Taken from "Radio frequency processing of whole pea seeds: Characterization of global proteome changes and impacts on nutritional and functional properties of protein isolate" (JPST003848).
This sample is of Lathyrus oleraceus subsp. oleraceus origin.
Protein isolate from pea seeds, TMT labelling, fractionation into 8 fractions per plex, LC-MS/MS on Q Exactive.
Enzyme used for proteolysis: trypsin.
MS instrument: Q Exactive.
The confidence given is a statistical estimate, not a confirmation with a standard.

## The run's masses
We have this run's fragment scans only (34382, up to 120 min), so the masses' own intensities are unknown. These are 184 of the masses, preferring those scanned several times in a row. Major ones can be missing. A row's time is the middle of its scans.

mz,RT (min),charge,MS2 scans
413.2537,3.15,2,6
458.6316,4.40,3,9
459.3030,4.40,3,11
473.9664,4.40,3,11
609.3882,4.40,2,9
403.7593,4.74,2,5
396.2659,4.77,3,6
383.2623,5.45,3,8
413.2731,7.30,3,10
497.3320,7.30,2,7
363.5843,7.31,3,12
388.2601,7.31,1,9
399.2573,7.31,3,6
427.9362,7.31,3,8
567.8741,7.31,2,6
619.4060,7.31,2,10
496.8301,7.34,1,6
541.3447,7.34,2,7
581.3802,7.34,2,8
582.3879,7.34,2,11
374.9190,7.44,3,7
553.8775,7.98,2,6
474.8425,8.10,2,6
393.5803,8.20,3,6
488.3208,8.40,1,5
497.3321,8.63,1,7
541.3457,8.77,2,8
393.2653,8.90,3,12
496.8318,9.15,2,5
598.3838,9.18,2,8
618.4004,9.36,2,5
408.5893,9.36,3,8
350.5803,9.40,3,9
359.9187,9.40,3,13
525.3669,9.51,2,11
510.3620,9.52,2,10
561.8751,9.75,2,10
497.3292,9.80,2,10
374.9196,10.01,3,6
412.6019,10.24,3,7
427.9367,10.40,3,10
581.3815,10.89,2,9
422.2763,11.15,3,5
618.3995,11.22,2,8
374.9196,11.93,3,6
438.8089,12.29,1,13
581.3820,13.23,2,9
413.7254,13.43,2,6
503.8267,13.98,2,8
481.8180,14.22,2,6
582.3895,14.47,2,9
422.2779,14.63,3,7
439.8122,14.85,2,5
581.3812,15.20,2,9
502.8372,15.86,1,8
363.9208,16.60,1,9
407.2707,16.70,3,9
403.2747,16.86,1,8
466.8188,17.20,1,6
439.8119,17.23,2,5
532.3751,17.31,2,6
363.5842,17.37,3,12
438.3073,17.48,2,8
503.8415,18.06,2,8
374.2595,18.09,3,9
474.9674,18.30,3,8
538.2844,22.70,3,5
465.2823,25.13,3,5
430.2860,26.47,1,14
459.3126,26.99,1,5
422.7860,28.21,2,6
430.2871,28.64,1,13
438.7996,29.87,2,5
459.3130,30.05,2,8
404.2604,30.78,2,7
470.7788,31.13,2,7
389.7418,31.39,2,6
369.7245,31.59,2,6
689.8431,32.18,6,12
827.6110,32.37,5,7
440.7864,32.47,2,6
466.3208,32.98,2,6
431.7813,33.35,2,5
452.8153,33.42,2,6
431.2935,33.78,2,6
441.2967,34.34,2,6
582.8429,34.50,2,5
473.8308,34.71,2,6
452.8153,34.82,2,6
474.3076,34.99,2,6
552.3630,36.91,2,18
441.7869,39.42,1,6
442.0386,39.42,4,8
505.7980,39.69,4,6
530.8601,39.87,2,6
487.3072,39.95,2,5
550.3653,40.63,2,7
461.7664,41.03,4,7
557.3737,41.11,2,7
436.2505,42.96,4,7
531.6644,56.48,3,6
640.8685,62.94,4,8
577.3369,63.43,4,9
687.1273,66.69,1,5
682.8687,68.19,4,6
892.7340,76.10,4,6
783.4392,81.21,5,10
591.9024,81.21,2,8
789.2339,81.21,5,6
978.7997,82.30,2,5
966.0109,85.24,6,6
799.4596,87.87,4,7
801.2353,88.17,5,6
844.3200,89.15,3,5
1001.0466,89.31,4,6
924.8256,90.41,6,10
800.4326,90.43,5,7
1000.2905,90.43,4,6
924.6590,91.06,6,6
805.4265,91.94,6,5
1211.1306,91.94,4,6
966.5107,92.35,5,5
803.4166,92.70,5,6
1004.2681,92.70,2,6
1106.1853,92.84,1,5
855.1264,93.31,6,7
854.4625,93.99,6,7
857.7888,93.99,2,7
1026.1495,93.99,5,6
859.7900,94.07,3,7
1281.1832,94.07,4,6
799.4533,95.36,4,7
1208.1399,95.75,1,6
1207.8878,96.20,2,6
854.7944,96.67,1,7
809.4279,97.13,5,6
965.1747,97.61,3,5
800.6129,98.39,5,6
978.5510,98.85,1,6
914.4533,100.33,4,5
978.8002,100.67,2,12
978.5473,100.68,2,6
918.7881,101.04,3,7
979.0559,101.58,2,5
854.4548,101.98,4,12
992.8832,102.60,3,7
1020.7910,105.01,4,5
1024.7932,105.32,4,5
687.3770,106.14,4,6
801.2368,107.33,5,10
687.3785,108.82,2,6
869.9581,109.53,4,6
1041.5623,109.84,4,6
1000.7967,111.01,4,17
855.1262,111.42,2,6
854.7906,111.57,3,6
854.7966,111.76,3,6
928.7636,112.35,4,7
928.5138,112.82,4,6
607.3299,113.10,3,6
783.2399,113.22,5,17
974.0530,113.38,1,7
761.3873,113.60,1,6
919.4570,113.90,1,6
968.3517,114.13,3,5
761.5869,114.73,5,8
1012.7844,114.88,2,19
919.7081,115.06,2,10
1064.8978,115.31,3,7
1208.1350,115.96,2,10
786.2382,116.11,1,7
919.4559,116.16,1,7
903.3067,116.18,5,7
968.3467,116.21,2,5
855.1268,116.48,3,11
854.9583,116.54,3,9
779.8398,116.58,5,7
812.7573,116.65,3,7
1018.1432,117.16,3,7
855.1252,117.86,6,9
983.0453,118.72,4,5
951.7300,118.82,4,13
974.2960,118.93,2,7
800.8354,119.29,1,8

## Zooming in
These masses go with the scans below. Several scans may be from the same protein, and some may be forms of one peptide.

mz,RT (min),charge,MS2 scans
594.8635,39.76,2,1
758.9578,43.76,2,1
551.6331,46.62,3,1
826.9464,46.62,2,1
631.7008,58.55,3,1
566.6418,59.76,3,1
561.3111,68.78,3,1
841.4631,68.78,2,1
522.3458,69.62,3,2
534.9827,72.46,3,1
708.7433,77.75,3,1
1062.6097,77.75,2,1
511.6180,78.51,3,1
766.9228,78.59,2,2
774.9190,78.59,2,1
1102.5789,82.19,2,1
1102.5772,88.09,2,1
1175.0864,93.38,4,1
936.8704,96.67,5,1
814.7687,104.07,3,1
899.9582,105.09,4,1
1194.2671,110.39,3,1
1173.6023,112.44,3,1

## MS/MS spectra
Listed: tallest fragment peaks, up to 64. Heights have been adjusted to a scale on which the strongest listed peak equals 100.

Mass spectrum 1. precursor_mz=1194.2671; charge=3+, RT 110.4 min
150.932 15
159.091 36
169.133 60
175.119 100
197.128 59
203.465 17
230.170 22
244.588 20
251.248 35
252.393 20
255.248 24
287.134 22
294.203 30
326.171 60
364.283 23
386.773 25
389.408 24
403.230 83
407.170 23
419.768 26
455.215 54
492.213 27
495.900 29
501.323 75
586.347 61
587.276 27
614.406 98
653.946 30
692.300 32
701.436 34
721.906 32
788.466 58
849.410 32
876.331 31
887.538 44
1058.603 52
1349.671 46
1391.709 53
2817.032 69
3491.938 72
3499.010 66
Best hit: [+229.1629]-TGLISSVGNLC[+45.9877]APVEEWTVGGTALTSLMDVER
Certainty: 0.90
Labelled peaks: 159.091 [imm. W], 169.133 [internal PV-CO], 175.119 [y1], 197.128 [internal PV], 230.170 [whole tag], 287.134 [y2-NH3], 326.171 [internal PVE], 403.230 [y3], 455.215 [internal PVEE], 501.323 [b3], 614.406 [b4], 701.436 [b5], 788.466 [b6], 849.410 [y7], 887.538 [b7], 1058.603 [b9], 1349.671 [y13], 1391.709 [b12]

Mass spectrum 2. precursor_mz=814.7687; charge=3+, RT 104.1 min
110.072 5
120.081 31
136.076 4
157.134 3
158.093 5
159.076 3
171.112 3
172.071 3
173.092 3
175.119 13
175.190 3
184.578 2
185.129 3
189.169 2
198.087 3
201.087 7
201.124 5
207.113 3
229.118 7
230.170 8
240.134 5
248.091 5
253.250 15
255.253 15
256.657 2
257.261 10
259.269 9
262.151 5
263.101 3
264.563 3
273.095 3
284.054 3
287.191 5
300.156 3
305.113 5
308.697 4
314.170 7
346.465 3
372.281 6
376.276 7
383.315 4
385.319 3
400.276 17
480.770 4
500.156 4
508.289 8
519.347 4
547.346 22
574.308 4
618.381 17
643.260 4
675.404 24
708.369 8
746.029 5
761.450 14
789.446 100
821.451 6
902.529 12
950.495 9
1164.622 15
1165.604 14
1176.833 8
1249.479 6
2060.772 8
Best hit: (tmt)-GIFAGNIFDLGSAELAEVFSR
Certainty: 0.99
Labelled peaks: 120.081 [imm. F], 157.134 [internal LA-CO], 158.093 [y1-NH3], 159.076 [internal SA], 171.112 [internal LG], 172.071 [internal GN], 173.092 [internal AE-CO], 175.119 [y1], 185.129 [internal LA], 201.087 [internal AE], 201.124 [internal DL-CO], 229.118 [internal DL], 230.170 [whole tag], 262.151 [y2], 263.101 [internal FD], 287.191 [b1], 300.156 [internal AEV], 314.170 [internal AEL], 372.281 [a2], 400.276 [b2], 508.289 [y4], 519.347 [a3], 547.346 [b3], 618.381 [b4], 675.404 [b5], 708.369 [y6], 761.450 [a6], 789.446 [b6], 821.451 [y7], 902.529 [b7], 950.495 [y8], 1164.622 [b9]

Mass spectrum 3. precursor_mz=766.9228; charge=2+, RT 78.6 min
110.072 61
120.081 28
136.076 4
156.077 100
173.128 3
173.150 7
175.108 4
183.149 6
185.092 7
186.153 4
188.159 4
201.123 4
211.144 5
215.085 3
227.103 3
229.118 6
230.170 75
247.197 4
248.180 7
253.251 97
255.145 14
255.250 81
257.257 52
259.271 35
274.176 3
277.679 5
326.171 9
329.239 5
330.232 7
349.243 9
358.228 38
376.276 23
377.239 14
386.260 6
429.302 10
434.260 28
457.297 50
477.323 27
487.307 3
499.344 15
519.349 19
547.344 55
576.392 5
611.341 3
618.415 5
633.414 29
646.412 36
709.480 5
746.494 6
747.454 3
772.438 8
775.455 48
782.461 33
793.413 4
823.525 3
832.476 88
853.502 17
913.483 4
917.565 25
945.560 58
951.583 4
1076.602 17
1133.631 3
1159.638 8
Best hit: (tmt)-FGIVEGLMTTVH
Certainty: 0.99
Labelled peaks: 110.072 [imm. H], 120.081 [imm. F], 156.077 [y1], 173.128 [internal TV-CO], 201.123 [internal TV], 229.118 [internal VE], 230.170 [whole tag], 255.145 [y2], 349.243 [a1], 377.239 [b1], 434.260 [b2], 519.349 [a3], 547.344 [b3], 618.415 [a4], 646.412 [b4], 775.455 [b5], 832.476 [b6], 917.565 [a7], 945.560 [b7], 1076.602 [b8], 1159.638 [b9-H2O]

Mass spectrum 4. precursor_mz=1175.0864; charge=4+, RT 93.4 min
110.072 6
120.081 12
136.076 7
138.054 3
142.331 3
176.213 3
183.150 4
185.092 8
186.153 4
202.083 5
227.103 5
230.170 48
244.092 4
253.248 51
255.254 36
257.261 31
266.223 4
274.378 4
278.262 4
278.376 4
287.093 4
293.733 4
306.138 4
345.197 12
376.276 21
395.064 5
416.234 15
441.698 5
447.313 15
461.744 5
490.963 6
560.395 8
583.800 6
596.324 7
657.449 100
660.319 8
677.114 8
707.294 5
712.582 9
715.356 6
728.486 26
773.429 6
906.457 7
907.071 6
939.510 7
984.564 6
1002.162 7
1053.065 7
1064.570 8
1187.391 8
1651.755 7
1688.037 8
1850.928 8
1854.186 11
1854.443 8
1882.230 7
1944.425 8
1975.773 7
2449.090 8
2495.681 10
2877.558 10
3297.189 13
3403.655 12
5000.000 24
Best hit: [+229.1629]-DAPM[+15.9949]FVVGVNENEYK[+229.1629]PEFDIISNASC[+45.9877]TTNC[+45.9877]LAPLAK[+229.1629] as its M+1 isotope
Certainty: 0.65
Other possibilities: [+229.1629]-DAP[+15.9949]MFVVGVNENEYK[+229.1629]PEFDIISNASC[+45.9877]TTNC[+45.9877]LAPLAK[+229.1629] as its M+1 isotope (prob. 0.05); [+229.1629]-DAPM[+15.9949]FVVGVN[+0.9840]ENEYK[+229.1629]PEFDIISNASC[+45.9877]TTNC[+45.9877]LAPLAK[+229.1629] (prob. 0.05)
Labelled peaks under the best match: 120.081 [imm. F], 136.076 [imm. Y], 230.170 [whole tag], 345.197 [b1], 376.276 [y1], 416.234 [b2], 447.313 [y2], 560.395 [y3], 596.324 [b4-CH4SO], 657.449 [y4], 660.319 [b4], 728.486 [y5], 906.457 [b6], 3403.655 [y26-H2O]

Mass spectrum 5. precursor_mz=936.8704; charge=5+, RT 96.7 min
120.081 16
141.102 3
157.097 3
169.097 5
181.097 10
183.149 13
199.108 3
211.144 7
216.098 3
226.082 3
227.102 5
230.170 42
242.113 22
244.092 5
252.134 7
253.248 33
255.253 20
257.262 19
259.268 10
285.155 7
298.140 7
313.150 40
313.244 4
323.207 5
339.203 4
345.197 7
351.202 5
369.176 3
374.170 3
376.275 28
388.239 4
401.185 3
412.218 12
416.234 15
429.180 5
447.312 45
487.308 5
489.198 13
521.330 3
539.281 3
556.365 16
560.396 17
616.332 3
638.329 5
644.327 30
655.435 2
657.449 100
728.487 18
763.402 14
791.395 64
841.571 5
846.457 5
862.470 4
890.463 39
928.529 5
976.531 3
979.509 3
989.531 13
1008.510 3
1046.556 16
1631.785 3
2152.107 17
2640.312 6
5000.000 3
Best hit: [+229.1629]-DAPMFVVGVNENEYK[+229.1629]PEFDIISNASC[+45.9877]TTNC[+45.9877]LAPLAK[+229.1629]
Certainty: 0.90
Labelled peaks: 120.081 [imm. F], 141.102 [internal AP-CO], 157.097 [internal VG], 169.097 [internal AP], 183.149 [internal PL-CO], 199.108 [internal PE-CO], 211.144 [internal PL], 216.098 [internal TN], 226.082 [internal NE-H2O], 227.102 [internal PE], 230.170 [whole tag], 244.092 [internal NE], 345.197 [b1], 374.170 [internal PEF], 376.275 [y1], 388.239 [a2], 416.234 [b2], 447.312 [y2], 489.198 [internal PEFD], 521.330 [internal YK[+229.1629]], 560.396 [y3], 616.332 [a4], 644.327 [b4], 657.449 [y4], 728.487 [y5], 763.402 [a5], 791.395 [b5], 841.571 [y6], 862.470 [a6], 890.463 [b6], 989.531 [b7], 1046.556 [b8], 1631.785 [b13], 2152.107 [b15], 2640.312 [b19]

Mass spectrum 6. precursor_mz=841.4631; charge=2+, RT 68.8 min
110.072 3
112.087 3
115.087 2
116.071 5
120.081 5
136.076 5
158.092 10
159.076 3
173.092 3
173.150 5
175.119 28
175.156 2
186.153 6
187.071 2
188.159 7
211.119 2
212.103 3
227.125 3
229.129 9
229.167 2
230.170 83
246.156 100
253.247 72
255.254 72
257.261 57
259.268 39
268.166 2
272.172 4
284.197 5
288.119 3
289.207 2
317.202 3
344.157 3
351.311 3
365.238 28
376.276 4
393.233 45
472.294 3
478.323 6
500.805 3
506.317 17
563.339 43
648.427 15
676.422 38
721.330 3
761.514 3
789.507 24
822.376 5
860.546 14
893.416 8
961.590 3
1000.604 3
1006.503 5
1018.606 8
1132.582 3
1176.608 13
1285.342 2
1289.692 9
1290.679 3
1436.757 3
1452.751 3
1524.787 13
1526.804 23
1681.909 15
Best hit: (tmt)-YLGLLATGMTADAR
Certainty: 0.99
Labelled peaks: 112.087 [imm. R-NH3], 136.076 [imm. Y], 158.092 [y1-NH3], 159.076 [internal TG], 173.092 [internal AT], 175.119 [y1], 187.071 [internal AD], 229.129 [y2-NH3], 230.170 [whole tag], 246.156 [y2], 284.197 [internal LGL], 288.119 [internal TAD], 344.157 [y3-NH3], 365.238 [a1], 393.233 [b1], 478.323 [a2], 506.317 [b2], 563.339 [b3], 648.427 [a4], 676.422 [b4], 721.330 [y7], 761.514 [a5], 789.507 [b5], 822.376 [y8], 860.546 [b6], 893.416 [y9], 961.590 [b7], 1000.604 [b8-H2O], 1006.503 [y10], 1018.606 [b8], 1176.608 [y12], 1289.692 [y13], 1436.757 [b12], 1681.909 [p]

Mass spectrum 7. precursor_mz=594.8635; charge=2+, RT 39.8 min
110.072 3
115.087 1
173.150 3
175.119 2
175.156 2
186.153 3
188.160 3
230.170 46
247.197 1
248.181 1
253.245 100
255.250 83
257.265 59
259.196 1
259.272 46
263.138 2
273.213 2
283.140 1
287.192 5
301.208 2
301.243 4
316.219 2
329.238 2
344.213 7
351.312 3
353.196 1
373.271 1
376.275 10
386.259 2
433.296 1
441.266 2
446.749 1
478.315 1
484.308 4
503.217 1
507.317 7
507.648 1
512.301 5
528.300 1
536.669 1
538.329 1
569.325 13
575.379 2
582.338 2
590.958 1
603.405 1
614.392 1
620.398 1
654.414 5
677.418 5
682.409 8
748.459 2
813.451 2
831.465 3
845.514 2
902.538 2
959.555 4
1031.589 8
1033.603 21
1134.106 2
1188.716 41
Best hit: (tmt)-GGPAGIMK(tmt)
Certainty: 0.90
Labelled peaks: 230.170 [whole tag], 259.196 [a1], 287.192 [b1], 316.219 [a2], 344.213 [b2], 376.275 [y1], 441.266 [b3], 484.308 [a4], 507.317 [y2], 512.301 [b4], 569.325 [b5], 620.398 [y3], 654.414 [a6], 677.418 [y4], 682.409 [b6], 748.459 [y5], 813.451 [b7], 845.514 [y6], 902.538 [y7], 1188.716 [p]

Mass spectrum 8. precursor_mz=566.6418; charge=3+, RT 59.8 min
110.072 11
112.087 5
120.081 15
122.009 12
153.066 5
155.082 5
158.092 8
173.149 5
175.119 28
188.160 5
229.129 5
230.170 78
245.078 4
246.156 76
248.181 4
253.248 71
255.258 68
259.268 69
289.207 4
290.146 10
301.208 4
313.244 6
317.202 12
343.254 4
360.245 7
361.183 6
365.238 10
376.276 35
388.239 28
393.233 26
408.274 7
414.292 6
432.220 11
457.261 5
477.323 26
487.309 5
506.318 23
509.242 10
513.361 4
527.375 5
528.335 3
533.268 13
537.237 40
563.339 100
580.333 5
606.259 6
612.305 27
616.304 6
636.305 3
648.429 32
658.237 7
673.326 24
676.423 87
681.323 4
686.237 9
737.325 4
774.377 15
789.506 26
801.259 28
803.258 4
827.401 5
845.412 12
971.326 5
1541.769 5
Against scan 6, the neutral mass is about 15.99 Da heavier. Recurring here: scan 6's b1, b2, b3, b4, b5, y1 and y2. Shifted by that mass: that scan's y7 to 737.325.
Best hit: (tmt)-YLGLLATGM(ox)TADAR
Certainty: 0.99
Labelled peaks: 112.087 [imm. R-NH3], 158.092 [y1-NH3], 175.119 [y1], 229.129 [y2-NH3], 230.170 [whole tag], 246.156 [y2], 361.183 [y3], 365.238 [a1], 393.233 [b1], 432.220 [y4], 506.318 [b2], 533.268 [y5], 563.339 [b3], 616.304 [y6-CH4SO], 648.429 [a4], 673.326 [y7-CH4SO], 676.423 [b4], 737.325 [y7], 774.377 [y8-CH4SO], 789.506 [b5], 845.412 [y9-CH4SO]

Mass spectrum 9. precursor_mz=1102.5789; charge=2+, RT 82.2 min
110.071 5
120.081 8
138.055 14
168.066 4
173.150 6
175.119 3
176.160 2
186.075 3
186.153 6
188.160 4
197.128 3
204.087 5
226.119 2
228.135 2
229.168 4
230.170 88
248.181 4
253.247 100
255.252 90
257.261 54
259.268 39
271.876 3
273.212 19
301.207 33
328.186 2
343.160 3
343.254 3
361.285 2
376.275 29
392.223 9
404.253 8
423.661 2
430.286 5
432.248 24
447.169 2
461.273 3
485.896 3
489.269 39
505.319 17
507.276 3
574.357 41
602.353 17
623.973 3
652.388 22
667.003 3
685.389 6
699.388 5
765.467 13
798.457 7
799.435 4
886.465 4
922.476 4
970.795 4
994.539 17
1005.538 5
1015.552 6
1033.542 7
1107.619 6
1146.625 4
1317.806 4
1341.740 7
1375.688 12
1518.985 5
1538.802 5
Best hit: (tmt)-AMGIM(ox)NSFINDIFEK(tmt)
Certainty: 0.99
Labelled peaks: 120.081 [imm. F], 230.170 [whole tag], 273.212 [a1], 301.207 [b1], 343.160 [internal IND], 376.275 [y1], 404.253 [a2], 432.248 [b2], 461.273 [a3], 489.269 [b3], 505.319 [y2], 574.357 [a4], 602.353 [b4], 652.388 [y3], 685.389 [b5-CH4SO], 765.467 [y4], 799.435 [b6-CH4SO], 886.465 [b7-CH4SO], 994.539 [y6], 1107.619 [y7], 1146.625 [b9-CH4SO], 1375.688 [b11-CH4SO], 1538.802 [y11-CH4SO]

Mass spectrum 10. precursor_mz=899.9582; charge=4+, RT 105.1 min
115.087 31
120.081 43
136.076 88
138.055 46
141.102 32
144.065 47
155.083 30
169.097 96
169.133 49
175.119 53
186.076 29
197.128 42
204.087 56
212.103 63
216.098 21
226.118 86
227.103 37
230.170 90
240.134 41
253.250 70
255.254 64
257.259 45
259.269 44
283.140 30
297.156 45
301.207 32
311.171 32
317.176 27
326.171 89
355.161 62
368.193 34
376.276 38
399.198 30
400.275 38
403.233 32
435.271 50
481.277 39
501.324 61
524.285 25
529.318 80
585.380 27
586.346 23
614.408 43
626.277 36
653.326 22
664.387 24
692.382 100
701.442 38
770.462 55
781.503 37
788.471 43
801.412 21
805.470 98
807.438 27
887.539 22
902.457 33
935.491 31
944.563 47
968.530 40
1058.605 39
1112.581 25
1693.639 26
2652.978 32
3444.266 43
Compared with scan 1, the neutral mass is about 16.02 Da heavier. Recurring here: that scan's b3, b4, b5, b6, b7, b9, y1 and y3.
Best hit: [+229.1629]-TGLISSVGNLC[+45.9877]APVEEWTVGGTALTSLM[+15.9949]DVER
Certainty: 0.90
Labelled peaks: 175.119 [y1], 230.170 [whole tag], 403.233 [y3], 501.324 [b3], 614.408 [b4], 701.442 [b5], 770.462 [b6-H2O], 788.471 [b6], 801.412 [y7-CH4SO], 887.539 [b7], 902.457 [y8-CH4SO], 944.563 [b8], 1058.605 [b9]

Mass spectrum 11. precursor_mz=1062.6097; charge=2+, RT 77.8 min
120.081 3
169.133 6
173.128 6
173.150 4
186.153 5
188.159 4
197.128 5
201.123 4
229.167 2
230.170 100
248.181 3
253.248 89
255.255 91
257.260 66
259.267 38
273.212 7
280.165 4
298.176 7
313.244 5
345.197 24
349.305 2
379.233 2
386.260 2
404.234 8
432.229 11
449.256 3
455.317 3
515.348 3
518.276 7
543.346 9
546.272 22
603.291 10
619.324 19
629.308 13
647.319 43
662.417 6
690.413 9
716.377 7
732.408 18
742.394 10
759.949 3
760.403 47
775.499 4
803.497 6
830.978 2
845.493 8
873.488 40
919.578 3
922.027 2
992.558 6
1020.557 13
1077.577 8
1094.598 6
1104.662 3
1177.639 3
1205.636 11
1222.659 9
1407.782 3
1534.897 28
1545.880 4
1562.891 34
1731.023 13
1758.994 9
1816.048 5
Best hit: (tmt)-DSNTLLFGQK(tmt)PVTVF
Certainty: 0.99
Labelled peaks: 120.081 [imm. F], 230.170 [whole tag], 280.165 [internal PVT-H2O], 298.176 [internal PVT], 345.197 [b1], 404.234 [a2], 432.229 [b2], 518.276 [a3], 543.346 [internal GQK(tmt)], 546.272 [b3], 619.324 [a4], 629.308 [b4-H2O], 647.319 [b4], 690.413 [internal FGQK(tmt)], 732.408 [a5], 742.394 [b5-H2O], 760.403 [b5], 845.493 [a6], 873.488 [b6], 919.578 [y6], 922.027 [b13-NH3^2+], 992.558 [a7], 1020.557 [b7], 1077.577 [b8], 1104.662 [y8], 1177.639 [a9], 1205.636 [b9], 1534.897 [a10], 1562.891 [b10]

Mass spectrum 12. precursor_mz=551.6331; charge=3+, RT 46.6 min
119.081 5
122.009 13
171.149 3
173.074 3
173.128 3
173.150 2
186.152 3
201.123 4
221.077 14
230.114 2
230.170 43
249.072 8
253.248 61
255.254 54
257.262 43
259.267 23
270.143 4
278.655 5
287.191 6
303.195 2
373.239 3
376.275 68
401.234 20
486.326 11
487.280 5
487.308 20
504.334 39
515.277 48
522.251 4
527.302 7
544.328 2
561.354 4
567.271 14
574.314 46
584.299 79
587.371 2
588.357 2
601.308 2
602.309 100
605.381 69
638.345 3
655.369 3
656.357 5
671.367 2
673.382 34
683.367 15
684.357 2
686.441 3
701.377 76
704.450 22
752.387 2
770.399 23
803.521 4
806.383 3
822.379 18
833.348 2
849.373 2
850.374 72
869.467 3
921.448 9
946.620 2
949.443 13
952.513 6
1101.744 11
Best hit: [+229.1629]-GNNSVC[+45.9877]VVTQK[+229.1629]
Certainty: 0.90
Labelled peaks: 173.128 [internal VT-CO], 201.123 [internal VT], 221.077 [internal VC[+45.9877]-CO], 230.114 [internal TQ], 230.170 [whole tag], 249.072 [internal VC[+45.9877]], 287.191 [b1], 303.195 [y3^2+], 373.239 [a2], 376.275 [y1], 401.234 [b2], 486.326 [y2-H2O], 487.280 [a3], 487.308 [y2-NH3], 504.334 [y2], 515.277 [b3], 574.314 [a4], 584.299 [b4-H2O], 587.371 [y3-H2O], 588.357 [y3-NH3], 602.309 [b4], 605.381 [y3], 673.382 [a5], 683.367 [b5-H2O], 684.357 [b5-NH3], 686.441 [y4-H2O], 701.377 [b5], 704.450 [y4], 803.521 [y5], 822.379 [a6], 833.348 [b6-NH3], 850.374 [b6], 921.448 [a7], 949.443 [b7], 952.513 [y6]

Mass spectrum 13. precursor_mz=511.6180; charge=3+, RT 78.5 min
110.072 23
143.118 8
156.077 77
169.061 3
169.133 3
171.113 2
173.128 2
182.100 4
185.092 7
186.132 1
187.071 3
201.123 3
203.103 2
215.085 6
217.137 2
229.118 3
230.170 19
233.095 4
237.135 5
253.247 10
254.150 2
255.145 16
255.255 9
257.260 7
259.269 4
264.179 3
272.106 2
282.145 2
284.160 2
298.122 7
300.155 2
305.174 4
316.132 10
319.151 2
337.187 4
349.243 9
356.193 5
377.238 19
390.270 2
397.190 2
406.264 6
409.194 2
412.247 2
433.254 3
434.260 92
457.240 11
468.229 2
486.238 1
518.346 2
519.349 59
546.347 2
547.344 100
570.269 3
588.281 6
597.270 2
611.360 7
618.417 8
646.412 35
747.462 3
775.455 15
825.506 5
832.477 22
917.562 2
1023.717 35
Same neutral mass as scan 3, at another charge and at about the same time. Shared peaks include scan 3's b1, b2, b3, b4, b5, b6, y1 and y2.
Best hit: (tmt)-FGIVEGLMTTVH
Certainty: 0.99
Labelled peaks: 110.072 [imm. H], 143.118 [internal GI-CO], 156.077 [y1], 169.061 [internal EG-H2O], 171.113 [internal GI], 173.128 [internal TV-CO], 185.092 [internal TT-H2O], 187.071 [internal EG], 201.123 [internal TV], 203.103 [internal TT], 215.085 [internal MT-H2O], 229.118 [internal VE], 230.170 [whole tag], 233.095 [internal MT], 237.135 [y2-H2O], 255.145 [y2], 282.145 [internal EGL-H2O], 300.155 [internal EGL], 349.243 [a1], 356.193 [y3], 377.238 [b1], 406.264 [a2], 434.260 [b2], 457.240 [y4], 519.349 [a3], 547.344 [b3], 570.269 [y5-H2O], 588.281 [y5], 618.417 [a4], 646.412 [b4], 747.462 [a5], 775.455 [b5], 832.477 [b6]

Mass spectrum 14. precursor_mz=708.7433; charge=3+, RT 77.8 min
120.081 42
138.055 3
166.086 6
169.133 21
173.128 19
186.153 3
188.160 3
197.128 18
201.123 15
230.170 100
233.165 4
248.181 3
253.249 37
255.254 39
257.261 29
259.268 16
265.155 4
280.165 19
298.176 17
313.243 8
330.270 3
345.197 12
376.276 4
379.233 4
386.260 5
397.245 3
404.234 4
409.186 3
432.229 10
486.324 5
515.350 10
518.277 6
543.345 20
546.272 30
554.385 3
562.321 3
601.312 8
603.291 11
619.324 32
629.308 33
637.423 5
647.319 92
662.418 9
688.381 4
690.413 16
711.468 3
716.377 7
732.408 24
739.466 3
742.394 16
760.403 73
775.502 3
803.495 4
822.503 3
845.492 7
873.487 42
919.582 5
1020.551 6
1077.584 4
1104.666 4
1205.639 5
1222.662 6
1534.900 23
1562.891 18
The same neutral mass as scan 11, in a different charge state and at about the same time. Recurring here: scan 11's b5, b6, b7, b8, b9, b10, y6 and y8.
Best hit: (tmt)-DSNTLLFGQK(tmt)PVTVF
Certainty: 0.99
Labelled peaks: 120.081 [imm. F], 166.086 [y1], 169.133 [internal PV-CO], 173.128 [internal VT-CO], 197.128 [internal PV], 201.123 [internal VT], 230.170 [whole tag], 265.155 [y2], 280.165 [internal PVT-H2O], 298.176 [internal PVT], 345.197 [b1], 397.245 [internal PVTV], 404.234 [a2], 432.229 [b2], 486.324 [internal QK(tmt)], 518.277 [a3], 543.345 [internal GQK(tmt)], 546.272 [b3], 554.385 [internal K(tmt)PV], 562.321 [y5], 619.324 [a4], 629.308 [b4-H2O], 647.319 [b4], 690.413 [internal FGQK(tmt)], 732.408 [a5], 742.394 [b5-H2O], 760.403 [b5], 845.492 [a6], 873.487 [b6], 919.582 [y6], 1020.551 [b7], 1077.584 [b8], 1104.666 [y8], 1205.639 [b9], 1534.900 [a10], 1562.891 [b10]

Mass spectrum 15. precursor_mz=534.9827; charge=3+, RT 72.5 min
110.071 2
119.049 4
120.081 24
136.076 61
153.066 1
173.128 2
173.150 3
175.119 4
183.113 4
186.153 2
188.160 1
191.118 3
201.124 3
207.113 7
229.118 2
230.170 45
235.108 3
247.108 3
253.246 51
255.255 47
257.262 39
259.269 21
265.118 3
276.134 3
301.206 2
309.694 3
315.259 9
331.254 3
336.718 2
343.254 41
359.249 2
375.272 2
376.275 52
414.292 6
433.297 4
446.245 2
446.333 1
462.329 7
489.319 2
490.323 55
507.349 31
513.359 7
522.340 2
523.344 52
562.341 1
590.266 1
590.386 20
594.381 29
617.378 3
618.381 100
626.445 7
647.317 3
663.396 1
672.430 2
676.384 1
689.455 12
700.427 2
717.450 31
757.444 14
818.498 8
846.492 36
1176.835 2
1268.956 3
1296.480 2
Best hit: (tmt)-LFQVEYAFK(tmt)
Certainty: 0.99
Labelled peaks: 120.081 [imm. F], 136.076 [imm. Y], 201.124 [internal VE-CO], 207.113 [internal YA-CO], 229.118 [internal VE], 230.170 [whole tag], 235.108 [internal YA], 276.134 [internal FQ], 315.259 [a1], 343.254 [b1], 359.249 [y1-NH3], 376.275 [y1], 462.329 [a2], 490.323 [b2], 523.344 [y2], 590.386 [a3], 594.381 [y3], 618.381 [b3], 689.455 [a4], 700.427 [b4-NH3], 717.450 [b4], 757.444 [y4], 818.498 [a5], 846.492 [b5]

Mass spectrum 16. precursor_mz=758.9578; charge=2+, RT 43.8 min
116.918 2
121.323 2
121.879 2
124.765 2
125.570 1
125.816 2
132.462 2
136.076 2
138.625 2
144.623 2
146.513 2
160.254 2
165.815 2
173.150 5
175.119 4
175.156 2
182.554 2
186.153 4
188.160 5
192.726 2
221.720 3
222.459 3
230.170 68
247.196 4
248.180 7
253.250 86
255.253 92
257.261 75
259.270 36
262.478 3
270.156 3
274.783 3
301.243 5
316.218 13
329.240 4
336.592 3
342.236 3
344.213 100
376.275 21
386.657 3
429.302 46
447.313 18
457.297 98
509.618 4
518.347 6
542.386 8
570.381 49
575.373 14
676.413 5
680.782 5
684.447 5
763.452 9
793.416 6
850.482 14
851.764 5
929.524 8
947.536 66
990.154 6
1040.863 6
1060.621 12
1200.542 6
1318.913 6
Best hit: (tmt)-NIIPSSTGAAK(tmt)
Certainty: 0.99
Labelled peaks: 230.170 [whole tag], 316.218 [a1], 344.213 [b1], 376.275 [y1], 429.302 [a2], 447.313 [y2], 457.297 [b2], 518.347 [y3], 542.386 [a3], 570.381 [b3], 575.373 [y4], 676.413 [y5], 763.452 [y6], 850.482 [y7], 929.524 [y8-H2O], 947.536 [y8], 1060.621 [y9]

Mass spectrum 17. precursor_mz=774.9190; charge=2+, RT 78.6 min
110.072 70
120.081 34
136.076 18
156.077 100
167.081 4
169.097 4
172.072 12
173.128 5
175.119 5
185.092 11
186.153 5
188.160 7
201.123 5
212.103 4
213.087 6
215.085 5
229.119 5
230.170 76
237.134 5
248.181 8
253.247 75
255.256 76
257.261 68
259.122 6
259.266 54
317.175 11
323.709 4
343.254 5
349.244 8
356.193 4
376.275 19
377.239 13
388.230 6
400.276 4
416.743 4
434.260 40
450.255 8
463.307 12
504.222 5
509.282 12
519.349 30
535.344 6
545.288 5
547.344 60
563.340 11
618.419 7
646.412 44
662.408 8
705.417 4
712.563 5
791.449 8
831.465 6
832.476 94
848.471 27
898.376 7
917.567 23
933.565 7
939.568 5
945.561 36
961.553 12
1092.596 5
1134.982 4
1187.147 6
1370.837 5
Relative to scan 13, the neutral mass is about 15.99 Da heavier. Shared peaks include scan 13's b1, b2, b3, b4, b6, y1 and y3.
Best hit: (tmt)-FGIVEGLM(ox)TTVH
Certainty: 0.99
Labelled peaks: 110.072 [imm. H], 120.081 [imm. F], 156.077 [y1], 173.128 [internal TV-CO], 201.123 [internal TV], 229.119 [internal VE], 230.170 [whole tag], 237.134 [y2-H2O], 349.244 [a1], 356.193 [y3], 377.239 [b1], 434.260 [b2], 519.349 [a3], 547.344 [b3], 618.419 [a4], 646.412 [b4], 832.476 [b6], 917.567 [a7], 945.561 [b7], 1092.596 [b8]

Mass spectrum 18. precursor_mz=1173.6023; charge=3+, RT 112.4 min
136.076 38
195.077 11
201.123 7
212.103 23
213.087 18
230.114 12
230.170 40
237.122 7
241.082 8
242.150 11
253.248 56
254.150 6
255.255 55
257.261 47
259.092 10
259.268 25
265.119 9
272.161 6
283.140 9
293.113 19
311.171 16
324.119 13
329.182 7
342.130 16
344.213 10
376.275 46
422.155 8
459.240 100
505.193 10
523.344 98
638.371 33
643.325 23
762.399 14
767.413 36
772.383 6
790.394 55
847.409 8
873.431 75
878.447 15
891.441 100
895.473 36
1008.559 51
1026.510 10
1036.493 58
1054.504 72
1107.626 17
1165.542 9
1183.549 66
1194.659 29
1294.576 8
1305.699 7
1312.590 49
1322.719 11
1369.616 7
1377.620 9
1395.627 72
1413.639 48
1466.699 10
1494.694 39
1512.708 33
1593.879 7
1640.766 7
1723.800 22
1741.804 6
Best hit: (tmt)-NDPSFTYEETVQTAISALQSVLQEDFK(tmt)
Certainty: 0.99
Labelled peaks: 136.076 [imm. Y], 201.123 [internal TV], 212.103 [internal QT-H2O], 213.087 [internal DP], 230.114 [internal QT], 230.170 [whole tag], 237.122 [internal TY-CO], 241.082 [internal EE-H2O], 242.150 [internal LQ], 254.150 [internal AIS-H2O], 259.092 [internal EE], 265.119 [internal TY], 272.161 [internal AIS], 293.113 [internal YE], 311.171 [internal TVQ-H2O], 329.182 [internal TVQ], 344.213 [b1], 376.275 [y1], 422.155 [internal YEE], 459.240 [b2], 523.344 [y2], 638.371 [y3], 643.325 [b4], 762.399 [a5], 767.413 [y4], 772.383 [b5-H2O], 790.394 [b5], 873.431 [b6-H2O], 878.447 [y5-NH3], 891.441 [b6], 895.473 [y5], 1008.559 [y6], 1026.510 [a7], 1036.493 [b7-H2O], 1054.504 [b7], 1107.626 [y7], 1165.542 [b8-H2O], 1183.549 [b8], 1194.659 [y8], 1294.576 [b9-H2O], 1305.699 [y9-NH3], 1312.590 [b9], 1322.719 [y9], 1395.627 [b10-H2O], 1413.639 [b10], 1494.694 [b11-H2O], 1512.708 [b11], 1593.879 [y12], 1640.766 [b12], 1723.800 [b13-H2O], 1741.804 [b13]

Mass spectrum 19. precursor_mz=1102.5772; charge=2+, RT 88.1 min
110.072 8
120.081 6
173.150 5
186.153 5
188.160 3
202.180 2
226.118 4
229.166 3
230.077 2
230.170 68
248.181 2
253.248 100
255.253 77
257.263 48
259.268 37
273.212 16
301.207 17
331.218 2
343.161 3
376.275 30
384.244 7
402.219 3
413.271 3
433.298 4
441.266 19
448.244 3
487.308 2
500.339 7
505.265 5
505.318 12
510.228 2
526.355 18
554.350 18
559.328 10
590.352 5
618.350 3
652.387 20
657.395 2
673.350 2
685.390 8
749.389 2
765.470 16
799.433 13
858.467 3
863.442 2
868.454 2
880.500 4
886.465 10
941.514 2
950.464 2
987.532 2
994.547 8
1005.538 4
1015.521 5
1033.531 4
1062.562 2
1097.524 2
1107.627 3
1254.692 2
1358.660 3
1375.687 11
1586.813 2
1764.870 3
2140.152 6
The same precursor as scan 9, but 6 min later. A modification may sit on another residue here, which would move the fragments between the two sites. Recurring here: scan 9's b1, y1, y2, y3, y4, y6 and y7.
Best hit: (tmt)-AM(ox)GIMNSFINDIFEK(tmt)
Certainty: 0.99
Labelled peaks: 120.081 [imm. F], 230.170 [whole tag], 273.212 [a1], 301.207 [b1], 343.161 [internal IND], 376.275 [y1], 384.244 [b2-CH4SO], 441.266 [b3-CH4SO], 448.244 [b2], 487.308 [y2-H2O], 505.265 [b3], 505.318 [y2], 554.350 [b4-CH4SO], 590.352 [a4], 618.350 [b4], 652.387 [y3], 685.390 [b5-CH4SO], 749.389 [b5], 765.470 [y4], 799.433 [b6-CH4SO], 863.442 [b6], 880.500 [y5], 886.465 [b7-CH4SO], 950.464 [b7], 994.547 [y6], 1033.531 [b8-CH4SO], 1097.524 [b8], 1107.627 [y7], 1254.692 [y8], 1375.687 [b11-CH4SO], 1586.813 [y11]

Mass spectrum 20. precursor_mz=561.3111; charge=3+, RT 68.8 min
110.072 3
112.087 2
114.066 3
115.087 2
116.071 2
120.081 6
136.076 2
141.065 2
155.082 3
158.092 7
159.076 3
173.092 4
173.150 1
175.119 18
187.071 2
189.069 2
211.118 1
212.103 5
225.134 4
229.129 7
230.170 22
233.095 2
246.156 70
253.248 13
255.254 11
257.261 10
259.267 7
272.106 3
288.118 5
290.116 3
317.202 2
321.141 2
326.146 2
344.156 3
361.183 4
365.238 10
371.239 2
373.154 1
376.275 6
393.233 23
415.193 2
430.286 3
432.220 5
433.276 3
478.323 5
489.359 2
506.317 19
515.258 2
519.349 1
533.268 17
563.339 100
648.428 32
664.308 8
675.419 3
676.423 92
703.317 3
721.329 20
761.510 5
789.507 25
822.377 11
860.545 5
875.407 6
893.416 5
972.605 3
The same neutral mass as scan 6, in a different charge state and at about the same time. Shared peaks include scan 6's b4, b5, b6, y1, y2, y7, y8 and y9.
Best hit: (tmt)-YLGLLATGMTADAR
Certainty: 0.99
Labelled peaks: 112.087 [imm. R-NH3], 136.076 [imm. Y], 141.065 [internal TG-H2O], 155.082 [internal AT-H2O], 158.092 [y1-NH3], 159.076 [internal TG], 173.092 [internal AT], 175.119 [y1], 187.071 [internal AD], 189.069 [internal GM], 229.129 [y2-NH3], 230.170 [whole tag], 233.095 [internal MT], 246.156 [y2], 272.106 [internal TGM-H2O], 288.118 [internal TAD], 290.116 [internal TGM], 344.156 [y3-NH3], 361.183 [y3], 365.238 [a1], 393.233 [b1], 415.193 [y4-NH3], 432.220 [y4], 478.323 [a2], 506.317 [b2], 515.258 [y5-H2O], 533.268 [y5], 563.339 [b3], 648.428 [a4], 664.308 [y6], 676.423 [b4], 703.317 [y7-H2O], 721.329 [y7], 761.510 [a5], 789.507 [b5], 822.377 [y8], 860.545 [b6], 875.407 [y9-H2O], 893.416 [y9]

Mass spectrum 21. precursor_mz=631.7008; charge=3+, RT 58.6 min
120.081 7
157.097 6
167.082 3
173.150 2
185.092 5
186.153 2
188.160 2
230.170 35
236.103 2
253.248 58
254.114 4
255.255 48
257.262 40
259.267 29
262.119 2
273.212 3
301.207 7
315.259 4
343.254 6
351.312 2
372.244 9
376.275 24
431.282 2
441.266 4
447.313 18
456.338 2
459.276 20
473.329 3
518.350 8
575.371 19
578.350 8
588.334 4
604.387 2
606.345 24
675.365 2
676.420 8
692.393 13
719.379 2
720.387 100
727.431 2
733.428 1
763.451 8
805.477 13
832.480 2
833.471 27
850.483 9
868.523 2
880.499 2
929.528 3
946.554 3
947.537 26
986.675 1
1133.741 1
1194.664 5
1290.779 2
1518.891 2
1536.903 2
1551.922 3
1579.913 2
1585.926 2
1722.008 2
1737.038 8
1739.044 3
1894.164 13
Relative to scan 16, this peptide measures about 376.18 Da heavier. Shared peaks include that scan's y1, y2, y3, y4, y5, y6, y7 and y8. Shifted by that mass: scan 16's b1 to 720.387 (b5 here), b2 to 833.471 (b6 here), b3 to 946.554 (b7 here).
Best hit: (tmt)-AASFNIIPSSTGAAK(tmt)
Certainty: 0.99
Labelled peaks: 120.081 [imm. F], 157.097 [internal PS-CO], 167.082 [internal PS-H2O], 185.092 [internal PS], 230.170 [whole tag], 262.119 [internal FN], 273.212 [a1], 301.207 [b1], 372.244 [b2], 376.275 [y1], 431.282 [a3], 441.266 [b3-H2O], 447.313 [y2], 459.276 [b3], 518.350 [y3], 575.371 [y4], 578.350 [y10-H2O^2+], 588.334 [b4-H2O], 606.345 [b4], 676.420 [y5], 692.393 [a5], 720.387 [b5], 763.451 [y6], 805.477 [a6], 832.480 [y7-H2O], 833.471 [b6], 850.483 [y7], 929.528 [b7-NH3], 946.554 [b7], 947.537 [y8]
Looks chimeric with: (tmt)-LLSNK(tmt)FELDK(tmt) (3+, m/z 632.06): 456.338 [b2], 604.387 [y3], 733.428 [y4], 880.499 [y5], 1290.779 [b7], 1518.891 [b9], 1551.922 [y9]

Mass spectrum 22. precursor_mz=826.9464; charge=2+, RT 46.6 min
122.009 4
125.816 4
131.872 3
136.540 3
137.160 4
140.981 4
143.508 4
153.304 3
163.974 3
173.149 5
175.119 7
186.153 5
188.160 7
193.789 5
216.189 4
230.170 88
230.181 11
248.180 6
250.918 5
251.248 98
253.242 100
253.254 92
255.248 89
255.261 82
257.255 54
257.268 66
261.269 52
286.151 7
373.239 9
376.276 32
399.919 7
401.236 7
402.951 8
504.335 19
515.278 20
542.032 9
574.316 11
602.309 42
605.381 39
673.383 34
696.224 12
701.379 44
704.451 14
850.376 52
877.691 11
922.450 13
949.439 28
Same neutral mass as scan 12, in a different charge state and at about the same time. Recurring here: scan 12's b4, b5, b6, b7, y1, y2, y3 and y4.
Best hit: [+229.1629]-GNNSVC[+45.9877]VVTQK[+229.1629]
Certainty: 0.90
Labelled peaks: 230.170 [whole tag], 373.239 [a2], 376.276 [y1], 401.236 [b2], 504.335 [y2], 515.278 [b3], 574.316 [a4], 602.309 [b4], 605.381 [y3], 673.383 [a5], 701.379 [b5], 704.451 [y4], 850.376 [b6], 949.439 [b7]

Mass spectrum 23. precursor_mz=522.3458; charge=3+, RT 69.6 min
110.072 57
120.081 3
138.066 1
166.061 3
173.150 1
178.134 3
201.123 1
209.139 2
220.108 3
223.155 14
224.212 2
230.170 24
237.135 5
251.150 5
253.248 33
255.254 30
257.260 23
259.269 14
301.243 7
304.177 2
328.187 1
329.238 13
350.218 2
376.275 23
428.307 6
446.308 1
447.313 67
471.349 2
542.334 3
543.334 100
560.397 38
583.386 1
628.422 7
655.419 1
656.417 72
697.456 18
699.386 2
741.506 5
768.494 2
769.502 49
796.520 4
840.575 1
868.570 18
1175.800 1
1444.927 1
Best hit: (tmt)-VVDLIVHIAK(tmt)
Certainty: 0.99
Labelled peaks: 110.072 [imm. H], 209.139 [internal VH-CO], 223.155 [internal HI-CO], 230.170 [whole tag], 237.135 [internal VH], 251.150 [internal HI], 301.243 [a1], 328.187 [internal VDL], 329.238 [b1], 350.218 [internal IVH], 376.275 [y1], 428.307 [b2], 447.313 [y2], 543.334 [b3], 560.397 [y3], 628.422 [a4], 656.417 [b4], 697.456 [y4], 741.506 [a5], 769.502 [b5], 796.520 [y5], 840.575 [a6], 868.570 [b6]

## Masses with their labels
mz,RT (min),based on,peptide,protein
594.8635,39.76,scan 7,(tmt)-GGPAGIMK(tmt),PFP-BETA
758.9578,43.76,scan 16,(tmt)-NIIPSSTGAAK(tmt),GAPC1
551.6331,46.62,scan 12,[+229.1629]-GNNSVC[+45.9877]VVTQK[+229.1629],Proteasome subunit alpha type (A0A9D5BKT1)
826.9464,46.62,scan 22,[+229.1629]-GNNSVC[+45.9877]VVTQK[+229.1629],Proteasome subunit alpha type (A0A9D5BKT1)
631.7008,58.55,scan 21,(tmt)-AASFNIIPSSTGAAK(tmt),GAPC1
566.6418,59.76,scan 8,(tmt)-YLGLLATGM(ox)TADAR,Proteasome subunit alpha type (A0A9D5BKT1)
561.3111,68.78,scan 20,(tmt)-YLGLLATGMTADAR,Proteasome subunit alpha type (A0A9D5BKT1)
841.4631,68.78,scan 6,(tmt)-YLGLLATGMTADAR,Proteasome subunit alpha type (A0A9D5BKT1)
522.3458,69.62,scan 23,(tmt)-VVDLIVHIAK(tmt),GAPC1
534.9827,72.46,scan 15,(tmt)-LFQVEYAFK(tmt),Proteasome subunit alpha type (A0A9D5BKT1)
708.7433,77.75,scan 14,(tmt)-DSNTLLFGQK(tmt)PVTVF,GAPC1
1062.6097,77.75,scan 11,(tmt)-DSNTLLFGQK(tmt)PVTVF,GAPC1
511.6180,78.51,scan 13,(tmt)-FGIVEGLMTTVH,GAPC1
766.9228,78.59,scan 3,(tmt)-FGIVEGLMTTVH,GAPC1
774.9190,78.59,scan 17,(tmt)-FGIVEGLM(ox)TTVH,GAPC1
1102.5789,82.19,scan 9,(tmt)-AMGIM(ox)NSFINDIFEK(tmt),Histone H2B (A0A9D4VVF3)
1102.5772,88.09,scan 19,(tmt)-AM(ox)GIMNSFINDIFEK(tmt),Histone H2B (A0A9D4VVF3)
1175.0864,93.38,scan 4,[+229.1629]-DAPM[+15.9949]FVVGVNENEYK[+229.1629]PEFDIISNASC[+45.9877]TTNC[+45.9877]LAPLAK[+229.1629] as its M+1 isotope (uncertain),"GAPC1, if the peptide is right"
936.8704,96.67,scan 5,[+229.1629]-DAPMFVVGVNENEYK[+229.1629]PEFDIISNASC[+45.9877]TTNC[+45.9877]LAPLAK[+229.1629],GAPC1
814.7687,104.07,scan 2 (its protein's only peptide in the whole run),(tmt)-GIFAGNIFDLGSAELAEVFSR,Damage-control phosphatase ARMT1-like metal-binding domain-containing protein (A0A9D4WA49) (rests on one peptide)
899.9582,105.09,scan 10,[+229.1629]-TGLISSVGNLC[+45.9877]APVEEWTVGGTALTSLM[+15.9949]DVER,PFP-BETA
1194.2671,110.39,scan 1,[+229.1629]-TGLISSVGNLC[+45.9877]APVEEWTVGGTALTSLMDVER,PFP-BETA
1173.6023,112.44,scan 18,(tmt)-NDPSFTYEETVQTAISALQSVLQEDFK(tmt),Proteasome subunit alpha type (A0A9D5BKT1)

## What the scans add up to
- Scans 1, 7 and 10: 2 peptides of Pyrophosphate--fructose 6-phosphate 1-phosphotransferase subunit beta (PFP-BETA, A0A9D4X7T7). These scans cover residues 137-144 and 473-504 of its 569 residues.
- Scans 3, 5, 11, 13, 14, 16, 17, 21 and 23: 6 peptides of Glyceraldehyde-3-phosphate dehydrogenase, cytosolic (GAPC1, P34922). These scans cover residues 66-80, 130-165, 171-182, 204-218 and 327-336 of its 338 residues. Scan 4 may belong here too.
- Scans 6, 8, 12, 15, 18, 20 and 22: 4 peptides of Proteasome subunit alpha type (KIW84_013565, A0A9D5BKT1). These scans cover residues 22-30, 44-54, 75-88 and 185-211 of its 246 residues.